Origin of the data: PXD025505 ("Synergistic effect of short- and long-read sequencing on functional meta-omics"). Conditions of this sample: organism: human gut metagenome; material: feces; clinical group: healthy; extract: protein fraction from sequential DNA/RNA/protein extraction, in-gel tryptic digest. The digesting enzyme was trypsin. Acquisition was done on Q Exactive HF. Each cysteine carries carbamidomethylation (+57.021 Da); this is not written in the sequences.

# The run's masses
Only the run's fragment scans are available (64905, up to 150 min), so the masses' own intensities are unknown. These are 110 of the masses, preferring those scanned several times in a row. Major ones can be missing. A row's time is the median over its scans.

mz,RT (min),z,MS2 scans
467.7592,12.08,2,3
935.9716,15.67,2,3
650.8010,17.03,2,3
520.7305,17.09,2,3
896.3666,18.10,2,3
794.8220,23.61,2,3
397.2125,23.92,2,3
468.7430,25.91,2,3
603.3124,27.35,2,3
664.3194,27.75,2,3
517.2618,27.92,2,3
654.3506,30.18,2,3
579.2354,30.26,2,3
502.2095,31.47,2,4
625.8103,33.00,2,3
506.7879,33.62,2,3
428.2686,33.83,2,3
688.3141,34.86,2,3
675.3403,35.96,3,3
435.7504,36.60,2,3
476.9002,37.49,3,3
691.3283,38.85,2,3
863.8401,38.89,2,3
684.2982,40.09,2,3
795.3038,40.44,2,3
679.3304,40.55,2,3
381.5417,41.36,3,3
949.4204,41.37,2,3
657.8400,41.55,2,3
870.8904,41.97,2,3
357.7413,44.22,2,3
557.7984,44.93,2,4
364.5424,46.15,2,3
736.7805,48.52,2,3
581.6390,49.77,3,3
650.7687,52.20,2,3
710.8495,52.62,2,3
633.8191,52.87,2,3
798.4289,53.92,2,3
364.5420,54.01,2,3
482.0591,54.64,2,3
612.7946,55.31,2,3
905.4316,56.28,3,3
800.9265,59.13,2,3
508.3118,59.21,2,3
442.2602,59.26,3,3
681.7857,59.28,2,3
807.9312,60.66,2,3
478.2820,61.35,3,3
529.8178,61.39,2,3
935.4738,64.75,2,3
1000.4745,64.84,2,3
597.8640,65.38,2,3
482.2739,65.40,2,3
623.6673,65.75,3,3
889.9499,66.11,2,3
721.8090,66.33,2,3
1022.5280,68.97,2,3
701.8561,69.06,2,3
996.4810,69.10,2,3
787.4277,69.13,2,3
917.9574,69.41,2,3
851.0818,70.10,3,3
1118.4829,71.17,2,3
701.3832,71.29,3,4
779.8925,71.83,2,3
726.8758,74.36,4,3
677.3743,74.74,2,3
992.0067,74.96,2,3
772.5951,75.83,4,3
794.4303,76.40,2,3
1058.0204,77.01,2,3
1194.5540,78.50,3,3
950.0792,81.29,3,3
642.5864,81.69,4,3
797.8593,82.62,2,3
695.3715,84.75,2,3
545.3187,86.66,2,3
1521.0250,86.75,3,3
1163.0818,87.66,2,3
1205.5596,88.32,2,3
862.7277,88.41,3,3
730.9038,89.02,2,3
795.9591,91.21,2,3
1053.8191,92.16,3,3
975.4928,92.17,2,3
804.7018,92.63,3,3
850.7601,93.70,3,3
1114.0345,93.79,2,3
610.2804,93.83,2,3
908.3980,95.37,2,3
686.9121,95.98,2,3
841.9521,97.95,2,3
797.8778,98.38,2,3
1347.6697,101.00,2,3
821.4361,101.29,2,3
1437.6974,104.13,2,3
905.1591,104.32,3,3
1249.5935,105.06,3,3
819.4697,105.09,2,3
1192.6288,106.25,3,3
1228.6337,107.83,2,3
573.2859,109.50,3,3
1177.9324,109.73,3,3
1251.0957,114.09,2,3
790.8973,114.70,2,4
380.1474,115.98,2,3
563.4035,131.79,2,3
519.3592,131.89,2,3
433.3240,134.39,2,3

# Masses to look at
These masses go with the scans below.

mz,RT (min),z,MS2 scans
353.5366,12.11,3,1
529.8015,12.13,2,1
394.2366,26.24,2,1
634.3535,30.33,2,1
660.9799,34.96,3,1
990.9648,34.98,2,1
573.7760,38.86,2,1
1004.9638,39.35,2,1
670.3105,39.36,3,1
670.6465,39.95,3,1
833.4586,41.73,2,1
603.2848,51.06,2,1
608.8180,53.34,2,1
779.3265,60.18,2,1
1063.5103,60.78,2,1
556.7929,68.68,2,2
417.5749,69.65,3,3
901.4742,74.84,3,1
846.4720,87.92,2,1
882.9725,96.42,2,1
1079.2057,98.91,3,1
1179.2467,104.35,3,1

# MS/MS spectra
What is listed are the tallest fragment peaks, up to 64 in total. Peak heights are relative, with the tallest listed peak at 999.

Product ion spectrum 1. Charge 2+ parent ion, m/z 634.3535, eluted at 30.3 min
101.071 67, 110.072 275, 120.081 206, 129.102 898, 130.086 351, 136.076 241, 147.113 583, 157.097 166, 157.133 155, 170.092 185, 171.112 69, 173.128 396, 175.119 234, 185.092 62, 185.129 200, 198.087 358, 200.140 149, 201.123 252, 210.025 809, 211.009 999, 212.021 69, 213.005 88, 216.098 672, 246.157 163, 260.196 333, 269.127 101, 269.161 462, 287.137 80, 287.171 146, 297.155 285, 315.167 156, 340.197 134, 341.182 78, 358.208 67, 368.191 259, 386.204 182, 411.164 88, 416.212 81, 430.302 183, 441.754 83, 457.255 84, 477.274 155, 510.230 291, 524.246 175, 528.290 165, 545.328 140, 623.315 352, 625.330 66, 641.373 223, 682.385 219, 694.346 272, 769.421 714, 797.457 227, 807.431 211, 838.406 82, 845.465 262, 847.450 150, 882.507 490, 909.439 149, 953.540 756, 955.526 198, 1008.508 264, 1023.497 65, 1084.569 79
Proposed peptide: GGTVALSHDAVIK
Est. probability: 0.99
Not ruled out: none
Assignments: 129.10 [y1-18] | 953.54 [y9] | 769.42 [y7] | 216.10 [b3] | 147.11 [y1] | 882.51 [y8] | 173.13 [internal-TV-28] | 198.09 [b3-18] | 130.09 [y1-17] | 260.20 [y2] | 297.16 [b4-18] | 110.07 [imm. H] | 1008.51 [b11] | 368.19 [b5-18] | 201.12 [internal-TV] | 682.39 [y6] | 185.13 [internal-AL] | 430.30 [y4] | 386.20 [b5] | 315.17 [b4] | 477.27 [y9^2+] | 157.13 [internal-AL-28] | 909.44 [b10] | 287.17 [a4] | 545.33 [y5] | 411.16 [internal-SHDA] | 441.75 [y8^2+] | 838.41 [b9] | 171.11 [internal-VA] | 358.21 [a5]

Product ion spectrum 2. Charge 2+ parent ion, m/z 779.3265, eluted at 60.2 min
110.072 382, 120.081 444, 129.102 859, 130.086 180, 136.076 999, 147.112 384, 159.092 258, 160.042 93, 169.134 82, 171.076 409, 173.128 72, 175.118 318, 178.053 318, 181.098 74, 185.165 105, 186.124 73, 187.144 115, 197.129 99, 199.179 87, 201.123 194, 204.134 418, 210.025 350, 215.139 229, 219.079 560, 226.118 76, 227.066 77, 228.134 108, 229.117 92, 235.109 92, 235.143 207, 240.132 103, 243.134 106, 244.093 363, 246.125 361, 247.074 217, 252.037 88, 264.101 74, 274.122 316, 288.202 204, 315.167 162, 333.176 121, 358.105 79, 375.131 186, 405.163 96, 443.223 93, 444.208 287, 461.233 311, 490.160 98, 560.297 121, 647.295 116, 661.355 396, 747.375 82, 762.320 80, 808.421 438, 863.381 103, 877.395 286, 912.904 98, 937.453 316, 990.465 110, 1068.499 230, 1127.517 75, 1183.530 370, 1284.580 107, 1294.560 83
Proposed peptide: DMQDMEFTVQEGK
Est. probability: 0.90
Not ruled out: none
Assignments: 129.10 [y1-18] | 219.08 [a2] | 120.08 [imm. F] | 808.42 [y7] | 204.13 [y2] | 661.36 [y6] | 147.11 [y1] | 1183.53 [y10] | 937.45 [y8] | 461.23 [y4] | 444.21 [y4-17] | 1068.50 [y9] | 247.07 [b2] | 375.13 [b3] | 130.09 [y1-17] | 315.17 [y3-18] | 333.18 [y3] | 560.30 [y5] | 647.30 [y11-18^2+] | 490.16 [b4] | 443.22 [y4-18] | 1294.56 [y11-17] | 358.11 [b3-17] | 186.12 [y2-18]

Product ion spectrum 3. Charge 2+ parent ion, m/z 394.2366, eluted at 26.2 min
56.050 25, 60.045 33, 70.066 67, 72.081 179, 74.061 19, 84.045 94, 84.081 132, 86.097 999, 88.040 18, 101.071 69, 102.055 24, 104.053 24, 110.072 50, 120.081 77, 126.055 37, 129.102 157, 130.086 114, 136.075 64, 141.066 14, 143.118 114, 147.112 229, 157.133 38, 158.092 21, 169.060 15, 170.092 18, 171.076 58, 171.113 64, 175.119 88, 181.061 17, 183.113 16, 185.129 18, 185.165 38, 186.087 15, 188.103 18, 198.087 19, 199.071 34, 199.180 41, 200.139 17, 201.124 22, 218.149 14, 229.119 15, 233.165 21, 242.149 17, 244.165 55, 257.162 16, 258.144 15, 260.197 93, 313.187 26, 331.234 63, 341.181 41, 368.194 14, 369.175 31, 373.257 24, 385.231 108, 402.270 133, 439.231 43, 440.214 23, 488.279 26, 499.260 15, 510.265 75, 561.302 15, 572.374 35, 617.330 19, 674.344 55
Proposed peptide: QSGLAALK
Est. probability: 0.99
Not ruled out: none
Assignments: 86.10 [imm. L/I] | 147.11 [y1] | 129.10 [y1-18] | 402.27 [y4] | 84.08 [imm. K-17] | 130.09 [y1-17] | 143.12 [internal-GL-28] | 385.23 [prec-18^2+] | 84.05 [imm. Q-17] | 260.20 [y2] | 510.27 [b6-18] | 101.07 [a1] | 171.11 [internal-GL] | 331.23 [y3] | 439.23 [b5-18] | 157.13 [internal-LA-28] | 572.37 [y6] | 199.07 [b2-17] | 60.05 [imm. S] | 369.18 [b4-17] | 313.19 [internal-GLAA] | 440.21 [b5-17] | 198.09 [b2-18] | 185.13 [internal-LA] | 188.10 [a2] | 242.15 [internal-GLA] | 258.14 [internal-SGL] | 368.19 [b4-18]

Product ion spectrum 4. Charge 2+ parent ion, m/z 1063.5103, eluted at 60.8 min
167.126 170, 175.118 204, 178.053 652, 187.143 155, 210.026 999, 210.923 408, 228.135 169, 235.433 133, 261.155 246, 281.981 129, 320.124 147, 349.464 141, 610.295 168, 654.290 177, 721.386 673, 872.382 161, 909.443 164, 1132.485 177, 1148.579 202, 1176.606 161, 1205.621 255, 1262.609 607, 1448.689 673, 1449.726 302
Proposed peptide: no confident match

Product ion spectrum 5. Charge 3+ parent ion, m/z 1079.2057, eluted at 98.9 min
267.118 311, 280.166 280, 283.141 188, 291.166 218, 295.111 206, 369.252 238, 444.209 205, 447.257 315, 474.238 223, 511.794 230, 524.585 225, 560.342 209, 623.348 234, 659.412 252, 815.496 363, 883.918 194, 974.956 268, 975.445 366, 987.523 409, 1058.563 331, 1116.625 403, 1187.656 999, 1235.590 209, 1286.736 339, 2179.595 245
Proposed peptide: DSKPVLNGADASNYEAMNAVATEAGVVLGVSGK via the M+1 peak
Est. probability: 0.60
Not ruled out: DSKPVLN(+0.98)GADASNYEAMNAVATEAGVVLGVSGK, 0.20; another sequence or form, 0.20
Assignments, assuming the first: 1187.66 [y13] | 1116.63 [y12] | 815.50 [y9] | 1286.74 [y14] | 447.26 [y5] | 974.96 [b19^2+] | 659.41 [y7] | 369.25 [internal-GVVL] | 623.35 [b6-17] | 291.17 [y3] | 560.34 [y6]

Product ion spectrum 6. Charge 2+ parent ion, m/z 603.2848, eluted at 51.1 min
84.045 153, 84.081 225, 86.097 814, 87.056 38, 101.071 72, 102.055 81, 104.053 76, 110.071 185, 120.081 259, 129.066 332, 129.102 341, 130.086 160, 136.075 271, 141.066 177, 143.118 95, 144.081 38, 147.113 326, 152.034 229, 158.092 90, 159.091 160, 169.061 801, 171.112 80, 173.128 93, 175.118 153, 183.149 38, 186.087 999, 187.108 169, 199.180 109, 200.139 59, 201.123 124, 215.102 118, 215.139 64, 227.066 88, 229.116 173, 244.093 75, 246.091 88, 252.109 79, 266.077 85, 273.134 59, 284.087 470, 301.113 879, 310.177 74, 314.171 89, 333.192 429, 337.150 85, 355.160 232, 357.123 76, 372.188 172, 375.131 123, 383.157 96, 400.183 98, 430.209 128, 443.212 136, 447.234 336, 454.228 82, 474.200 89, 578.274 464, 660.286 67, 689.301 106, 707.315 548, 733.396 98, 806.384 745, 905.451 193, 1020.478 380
Proposed peptide: GQDVVEMNWK
Est. probability: 0.99
Not ruled out: none
Assignments: 186.09 [b2] | 301.11 [b3] | 169.06 [b2-17] | 806.38 [y6] | 707.32 [y5] | 284.09 [b3-17] | 578.27 [y4] | 333.19 [y2] | 1020.48 [y8] | 129.10 [y1-18] | 447.23 [y3] | 147.11 [y1] | 84.08 [imm. K-17] | 905.45 [y7] | 229.12 [internal-VE] | 372.19 [a4] | 187.11 [internal-DV-28] | 159.09 [imm. W] | 130.09 [y1-17] | 84.05 [imm. E-18] | 443.21 [internal-DVVE] | 430.21 [y3-17] | 201.12 [internal-VE-28] | 375.13 [internal-EMN] | 215.10 [internal-DV] | 689.30 [y5-18] | 400.18 [b4] | 383.16 [b4-17] | 158.09 [a2] | 474.20 [internal-VEMN] | 314.17 [internal-DVV] | 246.09 [internal-MN] | 102.06 [imm. E] | 104.05 [imm. M] | 357.12 [internal-EMN-18] | 244.09 [internal-QD] | 101.07 [imm. Q] | 87.06 [imm. N]

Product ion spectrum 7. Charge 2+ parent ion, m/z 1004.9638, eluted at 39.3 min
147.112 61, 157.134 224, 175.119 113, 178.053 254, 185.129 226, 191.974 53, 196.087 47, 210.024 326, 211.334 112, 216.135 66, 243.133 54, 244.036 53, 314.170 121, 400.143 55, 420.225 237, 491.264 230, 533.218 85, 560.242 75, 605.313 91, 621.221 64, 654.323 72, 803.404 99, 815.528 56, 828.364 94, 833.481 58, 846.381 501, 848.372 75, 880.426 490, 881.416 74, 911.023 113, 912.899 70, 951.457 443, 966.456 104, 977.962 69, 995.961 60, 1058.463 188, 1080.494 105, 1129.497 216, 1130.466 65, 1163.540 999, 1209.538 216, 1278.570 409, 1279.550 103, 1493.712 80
Proposed peptide: ALESDSKDPDAPEYACIK
Est. probability: 0.99
Not ruled out: none
Assignments: 1163.54 [y10] | 846.38 [b8] | 880.43 [y7] | 951.46 [y8] | 1278.57 [y11] | 420.23 [y3] | 491.26 [y4] | 185.13 [b2] | 157.13 [a2] | 1129.50 [b11] | 1209.54 [b12-17] | 1058.46 [b10] | 314.17 [b3] | 828.36 [b8-18] | 848.37 [y15^2+] | 654.32 [y5] | 912.90 [y16^2+] | 216.14 [internal-SK] | 147.11 [y1] | 995.96 [prec-18^2+] | 243.13 [internal-LE]

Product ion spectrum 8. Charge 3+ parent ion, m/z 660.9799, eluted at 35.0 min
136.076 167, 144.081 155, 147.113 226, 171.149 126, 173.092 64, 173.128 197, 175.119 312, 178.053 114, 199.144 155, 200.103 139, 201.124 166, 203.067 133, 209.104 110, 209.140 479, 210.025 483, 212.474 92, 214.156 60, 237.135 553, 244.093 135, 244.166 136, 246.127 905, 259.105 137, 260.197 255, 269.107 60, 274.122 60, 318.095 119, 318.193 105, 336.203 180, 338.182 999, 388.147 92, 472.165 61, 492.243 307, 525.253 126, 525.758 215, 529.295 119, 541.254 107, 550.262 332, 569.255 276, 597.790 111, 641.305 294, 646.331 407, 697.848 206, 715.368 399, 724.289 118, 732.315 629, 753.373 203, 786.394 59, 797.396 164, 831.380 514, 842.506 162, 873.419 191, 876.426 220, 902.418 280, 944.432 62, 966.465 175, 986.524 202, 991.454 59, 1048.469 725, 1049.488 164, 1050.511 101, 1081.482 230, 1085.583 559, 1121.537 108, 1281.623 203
Proposed peptide: SGNEAQISIDSNSKPDYR
Est. probability: 0.99
Not ruled out: none
Assignments: 338.18 [y2] | 550.26 [y4] | 175.12 [y1] | 641.31 [y11^2+] | 1081.48 [y9] | 697.85 [y12^2+] | 753.37 [y13-17^2+] | 966.47 [y8] | 136.08 [imm. Y] | 797.40 [y14^2+] | 259.11 [b3] | 597.79 [y10^2+] | 541.25 [y9^2+] | 388.15 [b4]
Probable second peptide in the scan: SDDTAVYYCAR [z=2] - 203.07 [b2] | 318.10 [b3] | 732.32 [y5] | 831.38 [y6] | 902.42 [y7]

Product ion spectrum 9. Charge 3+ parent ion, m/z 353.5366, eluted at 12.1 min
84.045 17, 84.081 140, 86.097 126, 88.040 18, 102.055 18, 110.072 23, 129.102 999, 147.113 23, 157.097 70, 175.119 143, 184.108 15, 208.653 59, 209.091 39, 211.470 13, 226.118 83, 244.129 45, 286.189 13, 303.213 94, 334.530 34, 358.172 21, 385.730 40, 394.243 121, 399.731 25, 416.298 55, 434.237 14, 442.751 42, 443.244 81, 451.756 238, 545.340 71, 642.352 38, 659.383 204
Proposed peptide: GVDKNEIKR
Est. probability: 0.99
Not ruled out: none
Assignments: 129.10 [a2] | 451.76 [y7^2+] | 659.38 [y5] | 175.12 [y1] | 84.08 [imm. K-17] | 86.10 [imm. L/I] | 394.24 [y6^2+] | 303.21 [y2] | 443.24 [y7-17^2+] | 545.34 [y4] | 157.10 [b2] | 208.65 [y3^2+] | 416.30 [y3] | 244.13 [a3] | 385.73 [y6-17^2+] | 642.35 [y5-17] | 334.53 [y8^3+] | 358.17 [internal-DKN] | 102.06 [imm. E] | 88.04 [imm. D] | 84.05 [imm. E-18] | 286.19 [y2-17]

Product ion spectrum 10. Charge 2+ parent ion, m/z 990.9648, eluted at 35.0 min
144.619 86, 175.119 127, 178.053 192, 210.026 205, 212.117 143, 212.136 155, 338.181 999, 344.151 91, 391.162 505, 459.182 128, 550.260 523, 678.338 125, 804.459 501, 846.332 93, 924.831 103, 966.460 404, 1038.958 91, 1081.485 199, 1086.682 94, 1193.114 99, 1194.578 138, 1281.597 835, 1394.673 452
Same neutral mass as scan 8, at another charge and at about the same time. The peaks in common include that scan's y1, y2, y4, y8 and y9.
Proposed peptide: SGNEAQISIDSNSKPDYR
Est. probability: 0.99
Not ruled out: none
Assignments: 338.18 [y2] | 1281.60 [y11] | 550.26 [y4] | 1394.67 [y12] | 966.46 [y8] | 1081.49 [y9] | 1194.58 [y10] | 459.18 [b5] | 175.12 [y1]

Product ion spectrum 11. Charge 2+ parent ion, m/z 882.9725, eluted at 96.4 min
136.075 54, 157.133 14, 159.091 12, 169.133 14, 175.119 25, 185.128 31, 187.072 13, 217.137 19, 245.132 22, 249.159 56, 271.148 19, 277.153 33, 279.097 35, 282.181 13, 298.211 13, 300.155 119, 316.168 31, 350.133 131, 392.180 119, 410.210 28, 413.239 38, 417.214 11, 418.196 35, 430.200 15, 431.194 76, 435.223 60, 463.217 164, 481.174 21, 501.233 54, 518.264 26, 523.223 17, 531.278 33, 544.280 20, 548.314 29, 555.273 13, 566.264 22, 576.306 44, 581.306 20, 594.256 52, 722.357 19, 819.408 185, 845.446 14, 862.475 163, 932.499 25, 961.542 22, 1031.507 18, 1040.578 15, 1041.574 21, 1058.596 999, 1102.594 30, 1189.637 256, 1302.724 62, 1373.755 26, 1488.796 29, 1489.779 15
Proposed peptide: IYDALMPVPALSFATR
Est. probability: 0.99
Not ruled out: none
Assignments: 1058.60 [y10] | 1189.64 [y11] | 463.22 [b4] | 862.48 [y8] | 350.13 [internal-YDA] | 300.16 [internal-DAL] | 392.18 [b3] | 431.19 [internal-DALM] | 1302.72 [y12] | 435.22 [a4] | 249.16 [a2] | 136.08 [imm. Y] | 576.31 [b5] | 279.10 [internal-YD] | 277.15 [b2] | 316.17 [internal-ALM] | 185.13 [internal-AL] | 1488.80 [y14] | 1373.76 [y13] | 175.12 [y1] | 245.13 [internal-LM] | 961.54 [y9] | 1041.57 [y10-17] | 581.31 [y5] | 217.14 [internal-LM-28] | 1040.58 [y10-18] | 1489.78 [b14] | 157.13 [internal-AL-28] | 845.45 [y8-17] | 187.07 [internal-DA] | 282.18 [internal-PAL]

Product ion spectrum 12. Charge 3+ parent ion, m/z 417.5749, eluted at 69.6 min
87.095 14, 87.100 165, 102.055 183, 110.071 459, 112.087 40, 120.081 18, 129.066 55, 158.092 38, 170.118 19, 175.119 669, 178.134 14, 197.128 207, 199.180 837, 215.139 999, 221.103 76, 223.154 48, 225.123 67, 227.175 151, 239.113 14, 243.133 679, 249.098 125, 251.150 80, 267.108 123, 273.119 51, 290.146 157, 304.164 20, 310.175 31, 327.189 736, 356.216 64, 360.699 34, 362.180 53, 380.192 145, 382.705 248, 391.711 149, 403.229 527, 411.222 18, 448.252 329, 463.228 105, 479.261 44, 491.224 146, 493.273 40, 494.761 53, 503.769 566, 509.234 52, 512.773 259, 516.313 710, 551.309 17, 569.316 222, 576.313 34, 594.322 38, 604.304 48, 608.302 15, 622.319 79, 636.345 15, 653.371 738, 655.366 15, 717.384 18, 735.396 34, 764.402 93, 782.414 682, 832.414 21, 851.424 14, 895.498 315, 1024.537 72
Proposed peptide: ILEIEHLLDR
Est. probability: 0.99
Not ruled out: none
Assignments: 215.14 [internal-LE-28] | 199.18 [a2] | 653.37 [y5] | 327.19 [y5^2+] | 516.31 [y4] | 782.41 [y6] | 243.13 [internal-LE] | 175.12 [y1] | 503.77 [y8-18^2+] | 403.23 [y3] | 110.07 [imm. H] | 448.25 [y7^2+] | 895.50 [y7] | 512.77 [y8^2+] | 382.71 [y6-18^2+] | 569.32 [y9^2+] | 102.06 [imm. E] | 290.15 [y2] | 227.18 [b2] | 391.71 [y6^2+] | 380.19 [internal-IEH] | 249.10 [internal-EH-18] | 267.11 [internal-EH] | 764.40 [y6-18] | 251.15 [internal-HL] | 1024.54 [y8] | 225.12 [internal-LE-18] | 356.22 [b3] | 362.18 [internal-IEH-18] | 509.23 [internal-EIEH] | 273.12 [y2-17] | 223.15 [internal-HL-28] | 479.26 [internal-HLLD] | 112.09 [imm. R-17] | 493.27 [internal-IEHL] | 158.09 [y1-17] | 735.40 [b6] | 636.35 [y5-17] | 239.11 [internal-EH-28]

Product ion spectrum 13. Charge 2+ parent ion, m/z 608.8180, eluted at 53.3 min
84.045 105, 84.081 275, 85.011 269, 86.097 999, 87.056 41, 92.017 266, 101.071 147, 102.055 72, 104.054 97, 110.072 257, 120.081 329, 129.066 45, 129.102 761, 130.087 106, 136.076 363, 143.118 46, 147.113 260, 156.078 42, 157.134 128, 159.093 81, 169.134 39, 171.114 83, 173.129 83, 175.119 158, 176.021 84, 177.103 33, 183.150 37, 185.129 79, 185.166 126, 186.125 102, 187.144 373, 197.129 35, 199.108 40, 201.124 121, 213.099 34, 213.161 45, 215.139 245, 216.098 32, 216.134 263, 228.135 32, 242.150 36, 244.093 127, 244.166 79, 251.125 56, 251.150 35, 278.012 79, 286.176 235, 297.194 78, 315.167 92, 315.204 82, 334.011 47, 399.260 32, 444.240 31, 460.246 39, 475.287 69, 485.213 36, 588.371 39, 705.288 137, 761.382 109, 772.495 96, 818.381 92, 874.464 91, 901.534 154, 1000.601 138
Proposed peptide: TIAIIGYGSQGH
Est. probability: 0.80
Not ruled out: another sequence or form, 0.20
Assignments: 86.10 [imm. L/I] | 187.14 [a2] | 136.08 [imm. Y] | 110.07 [imm. H] | 215.14 [b2] | 286.18 [b3] | 101.07 [imm. Q] | 705.29 [y7] | 84.05 [imm. Q-17] | 818.38 [y8] | 156.08 [y1] | 485.21 [y5] | 197.13 [b2-18] | 213.10 [y2] | 399.26 [b4]

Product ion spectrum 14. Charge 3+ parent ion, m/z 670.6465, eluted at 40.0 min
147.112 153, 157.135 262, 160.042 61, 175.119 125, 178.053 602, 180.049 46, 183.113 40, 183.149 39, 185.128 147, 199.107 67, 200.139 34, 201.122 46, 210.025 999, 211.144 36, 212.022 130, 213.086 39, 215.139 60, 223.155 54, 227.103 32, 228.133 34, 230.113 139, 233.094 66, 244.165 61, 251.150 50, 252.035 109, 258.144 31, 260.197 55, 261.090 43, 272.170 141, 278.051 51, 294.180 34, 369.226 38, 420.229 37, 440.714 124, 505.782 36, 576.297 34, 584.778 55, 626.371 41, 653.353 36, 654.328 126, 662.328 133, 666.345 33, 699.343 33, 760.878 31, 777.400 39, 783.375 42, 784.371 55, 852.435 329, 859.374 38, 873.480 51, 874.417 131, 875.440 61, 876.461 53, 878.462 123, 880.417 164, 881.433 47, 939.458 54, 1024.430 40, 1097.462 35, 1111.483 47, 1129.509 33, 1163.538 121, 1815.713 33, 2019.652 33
Proposed peptide: ALESDSKDPDAPEYACIK via the M+1 peak
Est. probability: 0.90
Not ruled out: none
Assignments: 157.14 [a2] | 880.42 [y7] | 147.11 [y1] | 185.13 [b2] | 654.33 [y5] | 440.71 [y7^2+] | 1163.54 [y10] | 260.20 [y2] | 1111.48 [b11-18] | 783.38 [y6] | 420.23 [y3] | 1129.51 [b11]

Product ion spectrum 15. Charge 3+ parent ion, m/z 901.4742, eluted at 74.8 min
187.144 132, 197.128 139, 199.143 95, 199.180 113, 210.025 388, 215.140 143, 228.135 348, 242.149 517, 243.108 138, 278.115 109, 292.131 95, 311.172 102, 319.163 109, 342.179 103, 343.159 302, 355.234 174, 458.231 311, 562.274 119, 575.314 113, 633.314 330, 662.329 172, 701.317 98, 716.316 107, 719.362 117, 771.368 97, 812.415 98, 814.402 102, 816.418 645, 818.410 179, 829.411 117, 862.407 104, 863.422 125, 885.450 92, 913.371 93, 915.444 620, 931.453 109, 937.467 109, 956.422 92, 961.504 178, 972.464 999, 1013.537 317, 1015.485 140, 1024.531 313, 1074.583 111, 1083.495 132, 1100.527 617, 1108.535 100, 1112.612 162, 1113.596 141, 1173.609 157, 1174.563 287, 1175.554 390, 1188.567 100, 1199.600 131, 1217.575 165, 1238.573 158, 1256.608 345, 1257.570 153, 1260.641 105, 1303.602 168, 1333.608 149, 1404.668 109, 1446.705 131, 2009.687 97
Proposed peptide: EILKDETIAVIGYGVQGPGQACNLR via the M+1 peak
Est. probability: 0.90
Not ruled out: none
Assignments: 972.46 [y9] | 915.44 [y8] | 1100.53 [y10] | 1256.61 [y12] | 633.31 [y5] | 1013.54 [b9] | 458.23 [y8^2+] | 818.41 [y7] | 1112.61 [b10] | 1173.61 [y22^2+] | 215.14 [a2] | 1083.50 [y10-17] | 1199.60 [y11] | 562.27 [y4] | 278.12 [internal-GYG] | 342.18 [internal-GVQG] | 812.42 [b7-17]

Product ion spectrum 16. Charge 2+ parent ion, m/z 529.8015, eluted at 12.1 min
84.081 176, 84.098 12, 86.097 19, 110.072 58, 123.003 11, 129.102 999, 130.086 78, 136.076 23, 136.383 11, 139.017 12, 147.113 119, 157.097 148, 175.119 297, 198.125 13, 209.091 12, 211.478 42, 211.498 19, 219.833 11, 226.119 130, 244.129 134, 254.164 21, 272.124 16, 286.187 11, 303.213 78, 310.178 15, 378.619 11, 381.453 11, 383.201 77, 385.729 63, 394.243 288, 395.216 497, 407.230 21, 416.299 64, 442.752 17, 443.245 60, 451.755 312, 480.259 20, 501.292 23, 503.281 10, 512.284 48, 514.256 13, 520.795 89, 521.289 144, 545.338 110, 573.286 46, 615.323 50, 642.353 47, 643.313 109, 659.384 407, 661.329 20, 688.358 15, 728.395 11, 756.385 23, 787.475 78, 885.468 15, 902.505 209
The same neutral mass as scan 9, at another charge and at about the same time. Recurring here: that scan's b2, y1, y2, y3, y4, y5, y6^2+ and y7^2+.
Proposed peptide: GVDKNEIKR
Est. probability: 0.99
Not ruled out: none
Assignments: 129.10 [a2] | 659.38 [y5] | 451.76 [y7^2+] | 175.12 [y1] | 394.24 [y6^2+] | 902.51 [y7] | 84.08 [imm. K-17] | 157.10 [b2] | 521.29 [prec-17^2+] | 244.13 [a3] | 545.34 [y4] | 643.31 [b6] | 520.80 [prec-18^2+] | 787.48 [y6] | 303.21 [y2] | 416.30 [y3] | 385.73 [y6-17^2+] | 443.25 [y7-17^2+] | 642.35 [y5-17] | 756.39 [b7] | 501.29 [y8^2+] | 86.10 [imm. L/I] | 442.75 [b8^2+] | 272.12 [b3] | 885.47 [y7-17] | 514.26 [b5] | 286.19 [y2-17] | 728.40 [a7]

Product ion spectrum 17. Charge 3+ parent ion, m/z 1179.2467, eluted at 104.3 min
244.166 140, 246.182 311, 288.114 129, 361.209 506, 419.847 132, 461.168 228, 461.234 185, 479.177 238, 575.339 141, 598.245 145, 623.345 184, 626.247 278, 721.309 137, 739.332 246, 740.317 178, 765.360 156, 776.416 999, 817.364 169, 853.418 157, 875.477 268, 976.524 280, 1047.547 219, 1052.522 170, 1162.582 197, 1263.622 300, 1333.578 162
Proposed peptide: EYDAFIIEPLTVTTGETENFTDATVGGSTIDVK via the M+2 peak
Est. probability: 0.85
Not ruled out: another sequence or form, 0.15
Assignments: 776.42 [y8] | 361.21 [y3] | 246.18 [y2] | 1263.62 [y13] | 976.52 [y10] | 626.25 [b5] | 875.48 [y9] | 739.33 [b6] | 479.18 [b4] | 461.17 [b4-18] | 1047.55 [y11] | 1162.58 [y12] | 575.34 [y5] | 721.31 [b6-18]

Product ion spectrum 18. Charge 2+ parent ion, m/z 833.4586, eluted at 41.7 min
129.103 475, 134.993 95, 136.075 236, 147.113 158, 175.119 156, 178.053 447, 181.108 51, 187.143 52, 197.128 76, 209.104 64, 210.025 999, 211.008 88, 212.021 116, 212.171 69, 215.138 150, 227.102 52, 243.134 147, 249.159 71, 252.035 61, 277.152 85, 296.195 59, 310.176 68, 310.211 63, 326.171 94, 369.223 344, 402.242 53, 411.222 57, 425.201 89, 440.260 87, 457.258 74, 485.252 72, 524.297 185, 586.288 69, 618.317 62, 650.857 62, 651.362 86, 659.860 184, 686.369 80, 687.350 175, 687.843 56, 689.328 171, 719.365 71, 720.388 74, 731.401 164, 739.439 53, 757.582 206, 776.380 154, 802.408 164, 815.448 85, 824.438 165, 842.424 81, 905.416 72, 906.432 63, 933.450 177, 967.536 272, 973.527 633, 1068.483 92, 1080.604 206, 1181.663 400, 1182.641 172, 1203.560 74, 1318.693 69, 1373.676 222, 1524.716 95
Proposed peptide: YLAHTLNNTVVAPPR
Est. probability: 0.99
Not ruled out: none
Assignments: 1181.66 [y11] | 369.22 [y3] | 967.54 [y9] | 136.08 [imm. Y] | 1080.60 [y10] | 659.86 [y12^2+] | 824.44 [prec-18^2+] | 175.12 [y1] | 440.26 [y4] | 651.36 [y12-17^2+] | 277.15 [b2] | 686.37 [y13-18^2+] | 457.26 [a4] | 485.25 [b4] | 249.16 [a2] | 586.29 [b5] | 650.86 [y12-18^2+] | 739.44 [y7]

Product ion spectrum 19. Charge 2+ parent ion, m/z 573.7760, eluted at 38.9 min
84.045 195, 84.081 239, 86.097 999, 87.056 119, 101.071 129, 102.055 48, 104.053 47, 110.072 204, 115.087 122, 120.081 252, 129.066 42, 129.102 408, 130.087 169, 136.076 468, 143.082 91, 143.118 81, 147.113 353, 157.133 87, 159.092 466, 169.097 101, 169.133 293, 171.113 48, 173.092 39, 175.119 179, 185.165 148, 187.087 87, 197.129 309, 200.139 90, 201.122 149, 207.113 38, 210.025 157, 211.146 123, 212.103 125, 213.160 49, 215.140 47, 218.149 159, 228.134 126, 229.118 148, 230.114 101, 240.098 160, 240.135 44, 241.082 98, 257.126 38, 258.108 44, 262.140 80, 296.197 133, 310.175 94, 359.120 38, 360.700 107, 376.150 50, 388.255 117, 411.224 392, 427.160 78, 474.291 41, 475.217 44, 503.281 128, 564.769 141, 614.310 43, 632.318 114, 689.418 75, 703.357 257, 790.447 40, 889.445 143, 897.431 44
Proposed peptide: QEWAEN(+0.98)GLAK
Est. probability: 0.99
Not ruled out: none
Assignments: 86.10 [imm. L/I] | 159.09 [imm. W] | 129.10 [y1-18] | 147.11 [y1] | 703.36 [y7] | 84.08 [imm. K-17] | 84.05 [imm. E-18] | 130.09 [y1-17] | 240.10 [b2-18] | 218.15 [y2] | 201.12 [y2-17] | 889.45 [y8] | 564.77 [prec-18^2+] | 101.07 [a1] | 503.28 [y5] | 388.26 [y4] | 632.32 [y6] | 230.11 [a2] | 241.08 [b2-17] | 200.14 [y2-18] | 143.12 [internal-GL-28] | 427.16 [b3-17] | 102.06 [imm. E] | 171.11 [internal-GL] | 258.11 [b2] | 614.31 [y6-18]

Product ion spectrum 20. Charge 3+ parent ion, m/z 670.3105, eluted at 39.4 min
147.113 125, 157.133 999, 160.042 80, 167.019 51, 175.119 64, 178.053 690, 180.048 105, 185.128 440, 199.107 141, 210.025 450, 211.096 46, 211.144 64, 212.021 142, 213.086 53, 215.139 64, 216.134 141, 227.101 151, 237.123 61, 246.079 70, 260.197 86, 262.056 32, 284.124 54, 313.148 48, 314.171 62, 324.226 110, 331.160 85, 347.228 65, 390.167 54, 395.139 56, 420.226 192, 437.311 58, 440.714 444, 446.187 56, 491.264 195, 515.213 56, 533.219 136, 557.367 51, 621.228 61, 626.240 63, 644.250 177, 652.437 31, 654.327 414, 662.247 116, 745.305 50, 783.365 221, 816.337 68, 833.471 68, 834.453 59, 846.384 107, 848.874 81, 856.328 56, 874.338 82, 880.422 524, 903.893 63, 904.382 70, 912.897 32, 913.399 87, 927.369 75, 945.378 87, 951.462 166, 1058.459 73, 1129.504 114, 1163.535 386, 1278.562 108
Same neutral mass as scan 7, in a different charge state and at about the same time. Shared peaks include that scan's y3, y4, y5, y7, y8, y10, y11 and y16^2+.
Proposed peptide: ALESDSKDPDAPEYACIK
Est. probability: 0.99
Not ruled out: none
Assignments: 157.13 [a2] | 880.42 [y7] | 440.71 [y7^2+] | 185.13 [b2] | 654.33 [y5] | 1163.54 [y10] | 783.37 [y6] | 491.26 [y4] | 420.23 [y3] | 951.46 [y8] | 227.10 [internal-PE] | 199.11 [internal-PE-28] | 216.13 [internal-SK] | 147.11 [y1] | 1129.50 [b11] | 1278.56 [y11] | 846.38 [b8] | 260.20 [y2] | 331.16 [internal-DSK] | 1058.46 [b10] | 904.38 [y16-17^2+] | 903.89 [y16-18^2+] | 314.17 [b3] | 395.14 [internal-YAC] | 446.19 [internal-DSKD] | 390.17 [internal-PEY] | 284.12 [internal-PDA] | 213.09 [internal-DP] | 313.15 [internal-DSK-18] | 912.90 [y16^2+]

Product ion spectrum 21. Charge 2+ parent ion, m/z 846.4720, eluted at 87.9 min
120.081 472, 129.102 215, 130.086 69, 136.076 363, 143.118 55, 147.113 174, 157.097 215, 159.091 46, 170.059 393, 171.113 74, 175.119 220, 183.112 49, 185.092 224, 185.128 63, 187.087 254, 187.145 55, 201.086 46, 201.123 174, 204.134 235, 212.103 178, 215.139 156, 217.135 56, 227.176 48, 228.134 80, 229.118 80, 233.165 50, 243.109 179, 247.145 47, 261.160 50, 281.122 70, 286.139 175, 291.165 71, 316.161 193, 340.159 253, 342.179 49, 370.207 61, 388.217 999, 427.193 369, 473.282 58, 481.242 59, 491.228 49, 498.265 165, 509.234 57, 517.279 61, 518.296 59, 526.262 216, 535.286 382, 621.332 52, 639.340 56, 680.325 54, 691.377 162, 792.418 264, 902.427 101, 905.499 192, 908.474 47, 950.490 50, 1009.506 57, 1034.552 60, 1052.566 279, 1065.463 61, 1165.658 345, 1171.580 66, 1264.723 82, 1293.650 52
Proposed peptide: SPNQVLFLTGVFPSGK via the M+1 peak
Est. probability: 0.90
Not ruled out: none
Assignments: 388.22 [y4] | 120.08 [imm. F] | 535.29 [y5] | 427.19 [b4] | 1165.66 [y11] | 1052.57 [y10] | 792.42 [y8] | 340.16 [internal-PNQ] | 204.13 [y2] | 185.09 [b2] | 526.26 [b5] | 157.10 [a2] | 129.10 [y1-18] | 905.50 [y9] | 243.11 [internal-NQ] | 212.10 [internal-PN] | 147.11 [y1] | 498.27 [a5] | 691.38 [y7] | 215.14 [internal-LT] | 1264.72 [y12] | 228.13 [internal-QV] | 291.17 [y3] | 281.12 [b3-18] | 130.09 [y1-17] | 517.28 [y5-18] | 370.21 [y4-18] | 1034.55 [y10-18] | 509.23 [b5-17] | 639.34 [b6] | 187.15 [internal-LT-28] | 621.33 [b6-18] | 233.17 [internal-LF-28] | 261.16 [internal-LF] | 342.18 [internal-NQV] | 247.15 [internal-VF]

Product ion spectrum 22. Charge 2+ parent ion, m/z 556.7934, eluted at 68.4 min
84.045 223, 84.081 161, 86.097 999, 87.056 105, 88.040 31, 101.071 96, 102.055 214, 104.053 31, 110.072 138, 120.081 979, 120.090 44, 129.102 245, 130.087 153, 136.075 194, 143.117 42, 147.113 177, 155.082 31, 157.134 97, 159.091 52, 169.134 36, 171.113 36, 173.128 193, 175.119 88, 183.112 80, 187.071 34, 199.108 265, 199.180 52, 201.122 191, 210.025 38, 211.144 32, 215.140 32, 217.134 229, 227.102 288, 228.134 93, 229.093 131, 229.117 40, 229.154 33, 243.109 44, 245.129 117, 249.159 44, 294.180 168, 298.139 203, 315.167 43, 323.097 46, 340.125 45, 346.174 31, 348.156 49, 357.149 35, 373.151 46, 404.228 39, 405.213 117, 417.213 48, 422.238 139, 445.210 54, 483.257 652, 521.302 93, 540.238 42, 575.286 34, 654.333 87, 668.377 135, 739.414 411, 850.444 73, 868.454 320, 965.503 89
Proposed peptide: FPEAFVQFK
Est. probability: 0.99
Not ruled out: none
Assignments: 120.08 [imm. F] | 483.26 [y8^2+] | 739.41 [y6] | 868.45 [y7] | 227.10 [internal-PE] | 199.11 [internal-PE-28] | 129.10 [y1-18] | 217.13 [a2] | 84.05 [imm. E-18] | 102.06 [imm. E] | 298.14 [internal-PEA] | 147.11 [y1] | 294.18 [y2] | 84.08 [imm. K-17] | 130.09 [y1-17] | 422.24 [y3] | 668.38 [y5] | 245.13 [b2] | 405.21 [y3-17] | 101.07 [imm. Q] | 228.13 [internal-VQ] | 521.30 [y4] | 965.50 [y8] | 850.44 [y7-18] | 445.21 [b4] | 348.16 [internal-EAF] | 417.21 [a4] | 404.23 [y3-18] | 346.17 [a3]

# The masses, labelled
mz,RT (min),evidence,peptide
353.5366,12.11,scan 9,GVDKNEIKR
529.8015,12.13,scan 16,GVDKNEIKR
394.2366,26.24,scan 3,QSGLAALK
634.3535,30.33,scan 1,GGTVALSHDAVIK
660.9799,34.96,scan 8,SGNEAQISIDSNSKPDYR
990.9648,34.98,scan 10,SGNEAQISIDSNSKPDYR
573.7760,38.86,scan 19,QEWAEN(+0.98)GLAK
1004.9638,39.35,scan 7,ALESDSKDPDAPEYACIK
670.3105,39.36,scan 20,ALESDSKDPDAPEYACIK
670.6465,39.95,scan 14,ALESDSKDPDAPEYACIK via the M+1 peak
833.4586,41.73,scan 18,YLAHTLNNTVVAPPR
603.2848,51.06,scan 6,GQDVVEMNWK
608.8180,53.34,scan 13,TIAIIGYGSQGH (uncertain)
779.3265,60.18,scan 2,DMQDMEFTVQEGK
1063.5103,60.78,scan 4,no label
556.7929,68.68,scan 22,FPEAFVQFK
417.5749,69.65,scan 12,ILEIEHLLDR
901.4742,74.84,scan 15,EILKDETIAVIGYGVQGPGQACNLR via the M+1 peak
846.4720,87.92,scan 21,SPNQVLFLTGVFPSGK via the M+1 peak
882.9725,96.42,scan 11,IYDALMPVPALSFATR
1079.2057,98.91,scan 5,DSKPVLNGADASNYEAMNAVATEAGVVLGVSGK via the M+1 peak (uncertain)
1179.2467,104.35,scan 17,EYDAFIIEPLTVTTGETENFTDATVGGSTIDVK via the M+2 peak